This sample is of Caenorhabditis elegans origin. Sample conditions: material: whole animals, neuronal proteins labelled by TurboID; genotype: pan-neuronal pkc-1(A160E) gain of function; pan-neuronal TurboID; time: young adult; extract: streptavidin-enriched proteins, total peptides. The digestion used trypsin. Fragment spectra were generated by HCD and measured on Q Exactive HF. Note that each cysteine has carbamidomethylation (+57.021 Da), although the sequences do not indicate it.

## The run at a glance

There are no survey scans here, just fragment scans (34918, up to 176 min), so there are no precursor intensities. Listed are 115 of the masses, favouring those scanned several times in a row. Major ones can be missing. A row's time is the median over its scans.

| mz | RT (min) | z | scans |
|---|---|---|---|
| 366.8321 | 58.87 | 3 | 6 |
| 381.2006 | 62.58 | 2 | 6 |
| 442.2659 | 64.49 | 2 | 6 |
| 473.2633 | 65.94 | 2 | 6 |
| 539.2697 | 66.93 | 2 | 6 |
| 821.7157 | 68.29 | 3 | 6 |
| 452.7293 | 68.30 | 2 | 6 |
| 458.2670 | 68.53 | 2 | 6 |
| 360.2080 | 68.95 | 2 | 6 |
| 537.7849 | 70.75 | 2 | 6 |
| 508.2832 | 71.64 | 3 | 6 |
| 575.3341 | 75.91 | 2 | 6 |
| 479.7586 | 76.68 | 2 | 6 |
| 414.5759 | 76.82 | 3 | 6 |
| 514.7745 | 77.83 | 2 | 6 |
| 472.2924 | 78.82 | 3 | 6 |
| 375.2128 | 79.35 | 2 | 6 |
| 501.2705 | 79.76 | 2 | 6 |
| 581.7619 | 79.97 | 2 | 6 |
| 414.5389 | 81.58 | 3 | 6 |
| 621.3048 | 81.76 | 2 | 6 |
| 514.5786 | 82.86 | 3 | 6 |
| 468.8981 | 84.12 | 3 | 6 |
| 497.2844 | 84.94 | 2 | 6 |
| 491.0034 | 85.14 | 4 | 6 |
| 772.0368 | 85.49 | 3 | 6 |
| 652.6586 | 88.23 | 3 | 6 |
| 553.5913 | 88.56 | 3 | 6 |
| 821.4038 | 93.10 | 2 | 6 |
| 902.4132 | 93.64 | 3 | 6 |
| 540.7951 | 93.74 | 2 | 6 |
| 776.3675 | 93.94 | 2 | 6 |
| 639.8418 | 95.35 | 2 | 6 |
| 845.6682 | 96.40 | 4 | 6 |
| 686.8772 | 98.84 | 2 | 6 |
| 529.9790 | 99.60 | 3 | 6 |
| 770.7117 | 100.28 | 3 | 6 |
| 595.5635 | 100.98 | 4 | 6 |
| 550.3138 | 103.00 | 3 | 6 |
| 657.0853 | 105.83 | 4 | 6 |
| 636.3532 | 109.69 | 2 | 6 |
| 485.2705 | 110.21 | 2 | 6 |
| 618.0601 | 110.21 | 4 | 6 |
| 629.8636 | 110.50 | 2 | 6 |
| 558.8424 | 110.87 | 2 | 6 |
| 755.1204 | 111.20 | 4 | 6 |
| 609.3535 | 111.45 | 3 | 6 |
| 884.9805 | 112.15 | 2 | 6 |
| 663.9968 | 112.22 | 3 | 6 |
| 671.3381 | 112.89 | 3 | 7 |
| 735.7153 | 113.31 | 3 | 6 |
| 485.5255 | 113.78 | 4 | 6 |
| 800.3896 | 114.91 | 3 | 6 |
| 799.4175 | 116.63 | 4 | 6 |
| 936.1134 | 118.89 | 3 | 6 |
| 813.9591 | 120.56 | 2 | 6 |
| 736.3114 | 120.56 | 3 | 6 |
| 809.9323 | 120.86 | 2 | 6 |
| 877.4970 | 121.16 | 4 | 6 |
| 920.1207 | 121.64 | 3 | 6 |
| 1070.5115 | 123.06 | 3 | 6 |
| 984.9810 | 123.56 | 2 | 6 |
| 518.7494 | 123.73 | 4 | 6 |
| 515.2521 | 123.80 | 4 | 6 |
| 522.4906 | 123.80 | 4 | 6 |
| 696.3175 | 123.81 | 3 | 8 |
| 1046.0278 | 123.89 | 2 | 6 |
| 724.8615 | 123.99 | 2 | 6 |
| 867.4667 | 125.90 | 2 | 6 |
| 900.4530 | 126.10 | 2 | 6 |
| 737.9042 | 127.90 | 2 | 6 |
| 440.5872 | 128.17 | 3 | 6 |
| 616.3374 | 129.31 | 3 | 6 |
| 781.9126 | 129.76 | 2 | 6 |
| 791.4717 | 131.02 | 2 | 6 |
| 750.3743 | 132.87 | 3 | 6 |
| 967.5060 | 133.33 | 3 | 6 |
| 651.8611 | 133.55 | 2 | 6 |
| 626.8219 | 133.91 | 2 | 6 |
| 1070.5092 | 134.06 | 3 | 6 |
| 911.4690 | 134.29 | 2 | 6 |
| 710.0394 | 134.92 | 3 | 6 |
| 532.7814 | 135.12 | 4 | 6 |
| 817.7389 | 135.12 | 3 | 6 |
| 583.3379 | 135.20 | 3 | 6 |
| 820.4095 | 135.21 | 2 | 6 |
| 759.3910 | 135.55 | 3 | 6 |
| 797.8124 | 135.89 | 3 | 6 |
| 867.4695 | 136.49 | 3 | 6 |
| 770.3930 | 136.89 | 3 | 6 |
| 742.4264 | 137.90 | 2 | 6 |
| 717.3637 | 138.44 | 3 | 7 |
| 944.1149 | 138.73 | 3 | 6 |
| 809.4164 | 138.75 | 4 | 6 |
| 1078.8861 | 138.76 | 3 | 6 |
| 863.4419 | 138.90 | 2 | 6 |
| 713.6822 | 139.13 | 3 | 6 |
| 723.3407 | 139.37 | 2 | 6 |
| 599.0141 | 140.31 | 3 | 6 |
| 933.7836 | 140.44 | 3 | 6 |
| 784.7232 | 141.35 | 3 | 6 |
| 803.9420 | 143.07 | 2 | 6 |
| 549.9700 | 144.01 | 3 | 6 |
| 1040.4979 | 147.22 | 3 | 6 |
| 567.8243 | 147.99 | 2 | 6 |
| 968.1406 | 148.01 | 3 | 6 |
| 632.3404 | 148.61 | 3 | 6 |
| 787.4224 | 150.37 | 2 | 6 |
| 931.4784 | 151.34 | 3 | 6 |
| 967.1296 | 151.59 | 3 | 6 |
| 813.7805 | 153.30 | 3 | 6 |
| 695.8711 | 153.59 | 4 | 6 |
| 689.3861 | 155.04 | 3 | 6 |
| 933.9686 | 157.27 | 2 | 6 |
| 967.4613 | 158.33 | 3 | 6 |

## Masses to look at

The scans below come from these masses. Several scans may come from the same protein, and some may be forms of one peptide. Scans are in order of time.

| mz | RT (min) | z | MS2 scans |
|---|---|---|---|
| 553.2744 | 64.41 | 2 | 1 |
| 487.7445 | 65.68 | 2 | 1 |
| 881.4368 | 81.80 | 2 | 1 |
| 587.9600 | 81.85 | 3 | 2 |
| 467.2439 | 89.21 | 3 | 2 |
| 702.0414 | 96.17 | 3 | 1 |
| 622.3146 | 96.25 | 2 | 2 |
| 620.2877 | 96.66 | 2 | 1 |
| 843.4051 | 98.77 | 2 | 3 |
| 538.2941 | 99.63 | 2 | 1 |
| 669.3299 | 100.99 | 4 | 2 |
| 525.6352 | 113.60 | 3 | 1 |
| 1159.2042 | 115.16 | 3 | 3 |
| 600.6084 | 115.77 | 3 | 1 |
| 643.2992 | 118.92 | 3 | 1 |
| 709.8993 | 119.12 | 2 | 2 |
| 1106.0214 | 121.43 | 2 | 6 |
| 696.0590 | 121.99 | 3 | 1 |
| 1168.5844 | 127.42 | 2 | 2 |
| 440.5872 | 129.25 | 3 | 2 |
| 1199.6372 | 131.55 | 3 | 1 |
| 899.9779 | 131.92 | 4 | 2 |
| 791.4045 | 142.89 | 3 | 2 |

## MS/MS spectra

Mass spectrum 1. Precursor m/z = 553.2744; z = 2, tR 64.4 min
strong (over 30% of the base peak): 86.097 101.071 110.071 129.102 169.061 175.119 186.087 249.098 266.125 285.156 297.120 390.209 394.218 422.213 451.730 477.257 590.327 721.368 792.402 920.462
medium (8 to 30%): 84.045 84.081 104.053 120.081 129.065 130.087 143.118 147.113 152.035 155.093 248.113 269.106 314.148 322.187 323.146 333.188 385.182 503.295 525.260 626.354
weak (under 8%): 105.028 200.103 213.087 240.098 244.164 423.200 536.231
Fragment assignments: 186.087 is b2 | 792.402 is y8 | 590.327 is y6 | 101.071 is immonium Q | 721.368 is y7 | 390.209 is y4 | 920.462 is y9 | 169.061 is b2-NH3 | 451.730 is y9-H2O++ | 86.097 is immonium L/I | 297.120 is b3-NH3 | 175.119 is y1 | 84.045 is immonium Q-NH3 | 385.182 is b4 | 129.065 is int(GA) | 503.295 is y5 | 104.053 is immonium M | 333.188 is y3 | 314.148 is b3 | 200.103 is int(QA)
Top candidate: GQQAMSIGASR (99%)
Source protein: Clustered mitochondria protein homolog (clu-1, P34466)

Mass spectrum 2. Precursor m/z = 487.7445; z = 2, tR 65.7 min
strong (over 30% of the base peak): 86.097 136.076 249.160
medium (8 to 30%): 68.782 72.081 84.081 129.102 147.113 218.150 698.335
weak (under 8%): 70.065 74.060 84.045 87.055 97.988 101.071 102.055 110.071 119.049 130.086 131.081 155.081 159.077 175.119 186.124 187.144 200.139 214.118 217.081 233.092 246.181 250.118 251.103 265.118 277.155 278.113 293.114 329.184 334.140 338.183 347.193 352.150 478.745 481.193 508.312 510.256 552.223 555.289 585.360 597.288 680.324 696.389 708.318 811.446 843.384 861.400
Fragment assignments: 136.076 is immonium Y | 86.097 is immonium L/I | 249.160 is a2 | 698.335 is y6 | 129.102 is y1-H2O | 147.113 is y1 | 218.150 is y2 | 84.081 is immonium K-NH3 | 861.400 is y7 | 102.055 is immonium E | 200.139 is y2-H2O | 130.086 is y1-NH3 | 233.092 is int(SY-H2O) | 84.045 is immonium E-H2O | 334.140 is int(YTS-H2O) | 277.155 is b2 | 352.150 is int(YTS) | 597.288 is y5 | 510.256 is y4 | 347.193 is y3 | 265.118 is int(YT) | 843.384 is y7-H2O | 481.193 is int(TSYE) | 74.060 is immonium T | 329.184 is y3-H2O | 293.114 is int(YE) | 478.745 is precursor-H2O++ | 680.324 is y6-H2O | 251.103 is int(SY)
Top candidate: LYTSYEAK (99%)
Source protein: Clustered mitochondria protein homolog (clu-1, P34466)

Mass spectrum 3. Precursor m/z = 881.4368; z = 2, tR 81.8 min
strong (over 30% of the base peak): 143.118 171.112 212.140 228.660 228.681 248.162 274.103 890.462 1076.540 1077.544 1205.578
Fragment assignments: 1205.578 is y10 | 143.118 is a2 | 890.462 is y8 | 1077.544 is y9 13C | 1076.540 is y9 | 274.103 is int(GDT) | 171.112 is b2 | 248.162 is y2
Top candidate: AVGDTIEWEDGKNVTK (90%)
Source protein: Nucleosome assembly protein 1-like 1 (nap-1, Q19007)

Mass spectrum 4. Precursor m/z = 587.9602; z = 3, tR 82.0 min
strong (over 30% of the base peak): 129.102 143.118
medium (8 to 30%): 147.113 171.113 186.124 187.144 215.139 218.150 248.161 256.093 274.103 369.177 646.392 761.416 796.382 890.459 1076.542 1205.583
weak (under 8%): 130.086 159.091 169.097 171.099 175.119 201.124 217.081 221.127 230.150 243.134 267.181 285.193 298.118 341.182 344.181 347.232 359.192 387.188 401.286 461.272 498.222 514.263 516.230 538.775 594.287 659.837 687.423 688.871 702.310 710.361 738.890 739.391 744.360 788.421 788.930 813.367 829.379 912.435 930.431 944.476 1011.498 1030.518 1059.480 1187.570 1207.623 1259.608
Same neutral mass as scan 3, in a different charge state and at about the same time. The peaks in common include that scan's b2, y2, y8, y9 and y10.
Fragment assignments: 143.118 is a2 | 129.102 is y1-H2O | 171.113 is b2 | 1076.542 is y9 | 274.103 is int(GDT) | 796.382 is y14++ | 1205.583 is y10 | 186.124 is int(GK) | 890.459 is y8 | 147.113 is y1 | 187.144 is int(TI-CO) | 761.416 is y7 | 248.161 is y2 | 646.392 is y6 | 256.093 is int(GDT-H2O) | 215.139 is int(TI) | 130.086 is y1-NH3 | 387.188 is int(GDTI) | 461.272 is y4 | 159.091 is immonium W | 594.287 is y10-H2O++ | 659.837 is y11++ | 1187.570 is y10-H2O | 243.134 is int(IE) | 201.124 is int(VT) | 710.361 is y12++ | 538.775 is y9++ | 217.081 is int(DT) | 347.232 is y3 | 230.150 is y2-H2O | 344.181 is int(TIE)
Top candidate: AVGDTIEWEDGKNVTK (99%)
Source protein: Nucleosome assembly protein 1-like 1 (nap-1, Q19007)

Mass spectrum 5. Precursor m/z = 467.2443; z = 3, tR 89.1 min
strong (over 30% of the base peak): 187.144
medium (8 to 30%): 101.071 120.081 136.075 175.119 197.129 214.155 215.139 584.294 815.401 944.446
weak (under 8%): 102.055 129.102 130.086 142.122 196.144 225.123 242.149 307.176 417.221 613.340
Fragment assignments: 187.144 is a2 | 120.081 is immonium F | 197.129 is b2-H2O | 584.294 is y9-H2O++ | 136.075 is immonium Y | 175.119 is y1 | 101.071 is immonium Q | 944.446 is y7 | 215.139 is b2 | 815.401 is y6 | 214.155 is int(IQ-CO) | 307.176 is y4++ | 242.149 is int(IQ) | 613.340 is y4 | 102.055 is immonium E
Top candidate: TIQIESDFYKR (99%)
Source protein: Nucleosome assembly protein 1-like 1 (nap-1, Q19007)

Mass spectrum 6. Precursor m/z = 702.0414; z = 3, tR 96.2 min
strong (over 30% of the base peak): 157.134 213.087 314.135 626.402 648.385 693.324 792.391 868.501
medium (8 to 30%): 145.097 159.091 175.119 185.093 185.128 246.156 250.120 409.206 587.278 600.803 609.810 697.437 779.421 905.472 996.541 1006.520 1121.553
Fragment assignments: 626.402 is y5 | 868.501 is y8 | 648.385 is b6 | 157.134 is a2 | 175.119 is y1 | 779.421 is b7 | 185.128 is b2 | 609.810 is b11-H2O++ | 697.437 is y6
Top candidate: ALVHNIMNNTQGNAPLLQR (90%)
Source protein: K Homology domain-containing protein (fubl-2, Q23487)

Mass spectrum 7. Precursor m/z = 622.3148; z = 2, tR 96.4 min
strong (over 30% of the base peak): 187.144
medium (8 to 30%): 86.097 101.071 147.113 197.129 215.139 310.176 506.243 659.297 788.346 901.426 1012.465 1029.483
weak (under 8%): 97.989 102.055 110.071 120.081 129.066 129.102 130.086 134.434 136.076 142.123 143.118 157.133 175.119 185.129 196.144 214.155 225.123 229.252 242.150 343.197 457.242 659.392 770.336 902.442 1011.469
Compared with scan 5, the neutral mass is about 156.10 Da lighter. Shared peaks include that scan's b2. Shifted by that mass: scan 5's y4 to 457.242 (y3 here), y6 to 659.297 (y5 here), y7 to 788.346 (y6 here).
Fragment assignments: 187.144 is a2 | 101.071 is immonium Q | 86.097 is immonium L/I | 901.426 is y7 | 215.139 is b2 | 506.243 is y8-H2O++ | 1012.465 is y8-NH3 | 788.346 is y6 | 1029.483 is y8 | 147.113 is y1 | 197.129 is b2-H2O | 659.297 is y5 | 310.176 is y2 | 214.155 is int(IQ-CO) | 120.081 is immonium F | 129.102 is y1-H2O | 136.076 is immonium Y | 343.197 is b3 | 770.336 is y6-H2O | 457.242 is y3 | 102.055 is immonium E | 242.150 is int(IQ) | 1011.469 is y8-H2O | 130.086 is y1-NH3
Top candidate: TIQIESDFYK (99%)
Source protein: Nucleosome assembly protein 1-like 1 (nap-1, Q19007)

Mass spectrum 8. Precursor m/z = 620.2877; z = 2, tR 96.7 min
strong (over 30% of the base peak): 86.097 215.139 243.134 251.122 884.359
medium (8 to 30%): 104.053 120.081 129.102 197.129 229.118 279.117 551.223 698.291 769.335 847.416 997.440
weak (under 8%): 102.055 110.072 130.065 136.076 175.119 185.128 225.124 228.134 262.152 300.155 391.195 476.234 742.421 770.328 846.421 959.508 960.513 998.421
Fragment assignments: 86.097 is immonium L/I | 215.139 is a2 | 884.359 is y7 | 243.134 is b2 | 120.081 is immonium F | 769.335 is y6 | 698.291 is y5 | 997.440 is y8 | 551.223 is y4 | 229.118 is int(ID) | 262.152 is y2 | 391.195 is y3 | 225.124 is b2-H2O | 175.119 is y1 | 300.155 is int(IDA) | 102.055 is a1
Top candidate: ELIDAFCESR (99%)
Source protein: Clustered mitochondria protein homolog (clu-1, P34466)

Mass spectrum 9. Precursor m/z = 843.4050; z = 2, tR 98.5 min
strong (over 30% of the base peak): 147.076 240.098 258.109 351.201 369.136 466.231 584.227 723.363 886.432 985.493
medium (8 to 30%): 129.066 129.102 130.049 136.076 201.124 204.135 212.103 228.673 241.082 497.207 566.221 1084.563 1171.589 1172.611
Fragment assignments: 240.098 is b2-H2O | 985.493 is y9 | 886.432 is y8 | 258.109 is b2 | 723.363 is y7 | 351.201 is y3 | 466.231 is y4 | 584.227 is b5-H2O | 369.136 is b3-H2O | 204.135 is y2 | 1171.589 is y11 | 136.076 is immonium Y | 129.102 is y1-H2O | 497.207 is b4-H2O | 1084.563 is y10 | 201.124 is int(SI) | 241.082 is b2-NH3
Top candidate: EQEQSVVYGSIDFGK (99%)
Source protein: Clustered mitochondria protein homolog (clu-1, P34466)

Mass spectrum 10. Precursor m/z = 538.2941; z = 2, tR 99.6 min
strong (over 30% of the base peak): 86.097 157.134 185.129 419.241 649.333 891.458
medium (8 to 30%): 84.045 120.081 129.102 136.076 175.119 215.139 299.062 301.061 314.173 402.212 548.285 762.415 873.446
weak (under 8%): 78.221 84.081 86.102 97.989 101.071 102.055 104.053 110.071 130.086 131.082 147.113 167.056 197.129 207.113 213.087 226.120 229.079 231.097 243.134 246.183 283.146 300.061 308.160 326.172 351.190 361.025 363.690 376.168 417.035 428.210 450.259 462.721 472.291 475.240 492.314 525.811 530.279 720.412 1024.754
Fragment assignments: 157.134 is a2 | 86.097 is immonium L/I | 185.129 is b2 | 891.458 is y7 | 419.241 is y3 | 649.333 is y5 | 762.415 is y6 | 120.081 is immonium F | 314.173 is b3 | 84.045 is immonium E-H2O | 215.139 is int(LT) | 873.446 is y7-H2O | 175.119 is y1 | 548.285 is y4 | 402.212 is y3-NH3 | 102.055 is immonium E | 243.134 is int(IE) | 213.087 is int(TE-H2O) | 197.129 is int(LT-H2O) | 530.279 is y4-H2O | 231.097 is int(TE)
Top candidate: AIELTEPFR (99%)
Source protein: Clustered mitochondria protein homolog (clu-1, P34466)

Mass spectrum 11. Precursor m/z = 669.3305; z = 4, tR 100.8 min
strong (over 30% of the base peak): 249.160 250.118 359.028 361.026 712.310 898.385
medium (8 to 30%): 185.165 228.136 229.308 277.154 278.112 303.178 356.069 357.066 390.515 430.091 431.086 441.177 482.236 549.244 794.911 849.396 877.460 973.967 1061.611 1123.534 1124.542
Fragment assignments: no assignments
Top candidate: unidentified

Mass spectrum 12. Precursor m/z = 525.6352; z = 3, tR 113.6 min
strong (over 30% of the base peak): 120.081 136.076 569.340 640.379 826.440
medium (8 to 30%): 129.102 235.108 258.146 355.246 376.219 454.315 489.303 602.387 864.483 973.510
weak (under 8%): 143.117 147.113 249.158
Fragment assignments: 120.081 is b2-NH3++ | 569.340 is b5 | 826.440 is b8 | 640.379 is b6 | 129.102 is y1-H2O | 454.315 is b4 | 376.219 is y3 | 489.303 is y4 | 602.387 is y5 | 258.146 is y2-NH3 | 973.510 is b9 | 355.246 is b3 | 864.483 is y7 | 147.113 is y1
Top candidate: RVVVDAADFLLTQK (99%)
Source protein: Clustered mitochondria protein homolog (clu-1, P34466)

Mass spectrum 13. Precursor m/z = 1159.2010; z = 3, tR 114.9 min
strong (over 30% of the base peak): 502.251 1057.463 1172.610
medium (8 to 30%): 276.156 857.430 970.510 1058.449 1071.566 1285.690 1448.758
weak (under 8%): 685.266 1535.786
Fragment assignments: 502.251 is y4 | 1172.610 is y10 | 1057.463 is b9 | 857.430 is y7 | 1285.690 is y11 | 276.156 is y2 | 1071.566 is y9 | 970.510 is y8 | 1448.758 is y12 | 1535.786 is y13
Top candidate: FGLTEDQHEPPCTNDAQSYLTTINLQPEEK (90%)
Source protein: Clustered mitochondria protein homolog (clu-1, P34466)

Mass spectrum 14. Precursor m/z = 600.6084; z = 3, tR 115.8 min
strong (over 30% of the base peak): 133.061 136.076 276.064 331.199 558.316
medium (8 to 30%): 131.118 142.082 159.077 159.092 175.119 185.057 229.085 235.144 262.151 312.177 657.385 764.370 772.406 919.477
Fragment assignments: 136.076 is immonium Y | 276.064 is b2 | 558.316 is y4 | 657.385 is y5 | 175.119 is y1 | 159.077 is int(GT) | 772.406 is y6 | 919.477 is y7 | 312.177 is y2
Top candidate: DCLGTGYNFDVFVHR (99%)
Source protein: NADH dehydrogenase [ubiquinone] flavoprotein 1, mitochondrial (nuo-1, Q17880)

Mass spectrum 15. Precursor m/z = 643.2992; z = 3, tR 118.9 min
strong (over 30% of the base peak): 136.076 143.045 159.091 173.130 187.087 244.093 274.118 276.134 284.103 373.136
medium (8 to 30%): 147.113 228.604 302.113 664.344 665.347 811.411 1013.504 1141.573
Fragment assignments: 274.118 is a2 | 373.136 is int(NEE) | 244.093 is int(NE) | 284.103 is b2-H2O | 159.091 is immonium W | 1013.504 is y8 | 302.113 is b2 | 811.411 is y6 | 1141.573 is y9 | 664.344 is y5 | 147.113 is y1
Top candidate: DWNEELQTTFEMTRK (90%)
Source protein: Clustered mitochondria protein homolog (clu-1, P34466)

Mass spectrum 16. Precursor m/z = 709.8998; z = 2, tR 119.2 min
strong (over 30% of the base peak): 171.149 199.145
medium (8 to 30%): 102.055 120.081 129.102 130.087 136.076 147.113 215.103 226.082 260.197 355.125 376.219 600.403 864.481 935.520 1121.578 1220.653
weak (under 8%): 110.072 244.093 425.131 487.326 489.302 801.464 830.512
Against scan 12, this peptide measures about 156.10 Da lighter. The peaks in common include scan 12's y1, y3, y4 and y7. Shifted by that mass: that scan's b3 to 199.145 (b2 here).
Fragment assignments: 171.149 is a2 | 199.145 is b2 | 129.102 is y1-H2O | 1121.578 is y10 | 147.113 is y1 | 376.219 is y3 | 215.103 is int(VD) | 864.481 is y7 | 120.081 is immonium F | 1220.653 is y11 | 935.520 is y8 | 130.087 is y1-NH3 | 489.302 is y4
Top candidate: VVVDAADFLLTQK (99%)
Source protein: Clustered mitochondria protein homolog (clu-1, P34466)

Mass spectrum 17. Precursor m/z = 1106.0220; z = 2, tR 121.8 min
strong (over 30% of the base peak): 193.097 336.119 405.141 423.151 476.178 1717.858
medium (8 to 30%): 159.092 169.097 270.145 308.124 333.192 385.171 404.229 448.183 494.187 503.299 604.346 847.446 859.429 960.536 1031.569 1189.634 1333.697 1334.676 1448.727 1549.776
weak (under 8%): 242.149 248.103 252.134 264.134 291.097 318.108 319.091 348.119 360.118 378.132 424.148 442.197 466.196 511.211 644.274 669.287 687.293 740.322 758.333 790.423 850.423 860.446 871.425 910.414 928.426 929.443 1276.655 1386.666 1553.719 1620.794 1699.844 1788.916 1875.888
Fragment assignments: no assignments
Top candidate: no reliable match

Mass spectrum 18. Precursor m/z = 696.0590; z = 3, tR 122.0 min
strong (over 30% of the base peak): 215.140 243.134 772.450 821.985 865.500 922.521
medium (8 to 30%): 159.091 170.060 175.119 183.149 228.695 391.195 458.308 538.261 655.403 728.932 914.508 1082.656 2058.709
Fragment assignments: 922.521 is y17++ | 772.450 is y14++ | 821.985 is y15++ | 215.140 is a2 | 243.134 is b2 | 865.500 is y16++ | 175.119 is y1 | 458.308 is y4 | 655.403 is y12++ | 1082.656 is y10 | 728.932 is y13++
Top candidate: LENSVSFARPLVLSDIVAR (99%)
Source protein: Clustered mitochondria protein homolog (clu-1, P34466)

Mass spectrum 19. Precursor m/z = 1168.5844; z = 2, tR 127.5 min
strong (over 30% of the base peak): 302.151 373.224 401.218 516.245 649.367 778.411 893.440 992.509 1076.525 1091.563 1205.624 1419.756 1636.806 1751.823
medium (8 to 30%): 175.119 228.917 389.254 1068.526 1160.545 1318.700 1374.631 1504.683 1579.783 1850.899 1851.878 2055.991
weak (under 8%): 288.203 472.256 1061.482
Fragment assignments: 649.367 is y5 | 516.245 is int(PGFVD) | 778.411 is y6 | 302.151 is int(PGF) | 1751.823 is y15 | 992.509 is y8 | 1076.525 is y19++ | 1636.806 is y14 | 1205.624 is y10 | 893.440 is y7 | 401.218 is int(PGFV) | 1419.756 is y12 | 175.119 is y1 | 1318.700 is y11 | 1850.899 is y16 | 1579.783 is y13 | 389.254 is y3 | 288.203 is y2
Top candidate: AIPGFVDGCTLNVVDEPYTIR (99%)
Source protein: Clustered mitochondria protein homolog (clu-1, P34466)

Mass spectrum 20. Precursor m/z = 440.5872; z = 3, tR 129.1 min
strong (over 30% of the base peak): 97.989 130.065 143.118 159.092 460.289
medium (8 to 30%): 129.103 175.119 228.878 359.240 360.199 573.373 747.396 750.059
Fragment assignments: 460.289 is y4 | 143.118 is a2 | 159.092 is immonium W | 573.373 is y5 | 175.119 is y1 | 359.240 is y3
Top candidate: GIKDFWLTALR (90%)
Source protein: Nucleosome assembly protein 1-like 1 (nap-1, Q19007)

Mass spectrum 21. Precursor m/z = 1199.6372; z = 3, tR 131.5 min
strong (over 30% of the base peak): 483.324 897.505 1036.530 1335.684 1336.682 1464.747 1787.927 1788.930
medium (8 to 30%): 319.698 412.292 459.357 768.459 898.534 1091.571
Fragment assignments: 897.505 is b9 | 1036.530 is y9 | 1788.930 is y16 13C | 1336.682 is y12 13C | 1335.684 is y12 | 1787.927 is y16 | 483.324 is b5 | 1464.747 is y13 | 412.292 is b4 | 768.459 is b8
Top candidate: KAIVAGEVEPTKEQIDTPILEGLEGDQLAELYK (90%)
Source protein: Nucleosome assembly protein 1-like 1 (nap-1, Q19007)

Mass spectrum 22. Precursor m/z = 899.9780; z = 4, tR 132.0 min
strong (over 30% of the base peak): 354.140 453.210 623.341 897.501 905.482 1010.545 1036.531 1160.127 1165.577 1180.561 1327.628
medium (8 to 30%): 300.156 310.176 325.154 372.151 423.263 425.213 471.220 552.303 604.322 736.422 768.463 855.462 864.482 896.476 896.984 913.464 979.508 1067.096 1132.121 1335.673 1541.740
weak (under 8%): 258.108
Same neutral mass as scan 21, at another charge and at about the same time. Shared peaks include scan 21's b8, b9, y9 and y12.
Fragment assignments: 1036.531 is y9 | 1165.577 is y10 | 1010.545 is b19++ | 1160.127 is b22++ | 897.501 is b9 | 623.341 is y5 | 905.482 is b17++ | 310.176 is y2 | 1335.673 is y12 | 300.156 is int(LEG) | 1067.096 is b20++ | 736.422 is y6 | 423.263 is y3 | 552.303 is y4 | 896.984 is b17-H2O++ 13C | 768.463 is b8 | 896.476 is b17-H2O++ | 979.508 is y8 | 864.482 is y7
Top candidate: KAIVAGEVEPTKEQIDTPILEGLEGDQLAELYK (99%)
Source protein: Nucleosome assembly protein 1-like 1 (nap-1, Q19007)
Further peaks fit a co-eluting peptide: EQNVFPLEQFDEFR (2+, m/z 899.42): 258.108 is b2 | 372.151 is b3 | 471.220 is b4 | 1180.561 is y9 | 1327.628 is y10

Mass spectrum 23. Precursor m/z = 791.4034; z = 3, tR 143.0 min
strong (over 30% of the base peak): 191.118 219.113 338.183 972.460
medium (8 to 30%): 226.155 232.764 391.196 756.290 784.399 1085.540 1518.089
Fragment assignments: 338.183 is y2 | 191.118 is a2 | 219.113 is b2 | 972.460 is y8 | 784.399 is y6 | 226.155 is int(PK) | 1085.540 is y9 | 391.196 is b4
Top candidate: AFATLDDPKLNTLGMAIFDYR (90%)
Source protein: Clustered mitochondria protein homolog (clu-1, P34466)

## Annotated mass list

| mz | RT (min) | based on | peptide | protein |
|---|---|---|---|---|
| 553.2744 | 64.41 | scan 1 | GQQAMSIGASR | clu-1 |
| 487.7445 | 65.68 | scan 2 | LYTSYEAK | clu-1 |
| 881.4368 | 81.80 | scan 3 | AVGDTIEWEDGKNVTK | nap-1 |
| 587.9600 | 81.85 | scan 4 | AVGDTIEWEDGKNVTK | nap-1 |
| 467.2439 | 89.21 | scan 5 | TIQIESDFYKR | nap-1 |
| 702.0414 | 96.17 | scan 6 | ALVHNIMNNTQGNAPLLQR | fubl-2 |
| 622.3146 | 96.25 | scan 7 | TIQIESDFYK | nap-1 |
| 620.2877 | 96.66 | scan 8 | ELIDAFCESR | clu-1 |
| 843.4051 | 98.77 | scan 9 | EQEQSVVYGSIDFGK | clu-1 |
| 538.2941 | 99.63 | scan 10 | AIELTEPFR | clu-1 |
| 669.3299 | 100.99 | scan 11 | not assigned | - |
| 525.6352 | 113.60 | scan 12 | RVVVDAADFLLTQK | clu-1 |
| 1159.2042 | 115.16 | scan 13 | FGLTEDQHEPPCTNDAQSYLTTINLQPEEK | clu-1 |
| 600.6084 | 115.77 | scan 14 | DCLGTGYNFDVFVHR | nuo-1 |
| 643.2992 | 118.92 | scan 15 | DWNEELQTTFEMTRK | clu-1 |
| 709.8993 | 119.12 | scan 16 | VVVDAADFLLTQK | clu-1 |
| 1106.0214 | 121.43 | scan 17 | not assigned | - |
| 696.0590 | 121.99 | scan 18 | LENSVSFARPLVLSDIVAR | clu-1 |
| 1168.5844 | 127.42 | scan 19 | AIPGFVDGCTLNVVDEPYTIR | clu-1 |
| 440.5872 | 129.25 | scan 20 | GIKDFWLTALR | nap-1 |
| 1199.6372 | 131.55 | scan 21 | KAIVAGEVEPTKEQIDTPILEGLEGDQLAELYK | nap-1 |
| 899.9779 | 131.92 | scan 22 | KAIVAGEVEPTKEQIDTPILEGLEGDQLAELYK | nap-1 |
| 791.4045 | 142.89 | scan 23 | AFATLDDPKLNTLGMAIFDYR | clu-1 |

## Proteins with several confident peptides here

- Scans 1, 2, 8, 9, 10, 12, 13, 15, 16, 18, 19 and 23: 12 peptides of Clustered mitochondria protein homolog (clu-1, P34466). These scans cover residues 108-128, 143-172, 334-342, 355-369, 457-477, 494-508, 547-554, 607-616, 719-732, 774-792 and 954-964 of its 1247 residues.
- Scans 3, 4, 5, 7, 20, 21 and 22: 5 peptides of Nucleosome assembly protein 1-like 1 (nap-1, Q19007). These scans cover residues 40-50, 70-102, 112-122 and 199-214 of its 316 residues.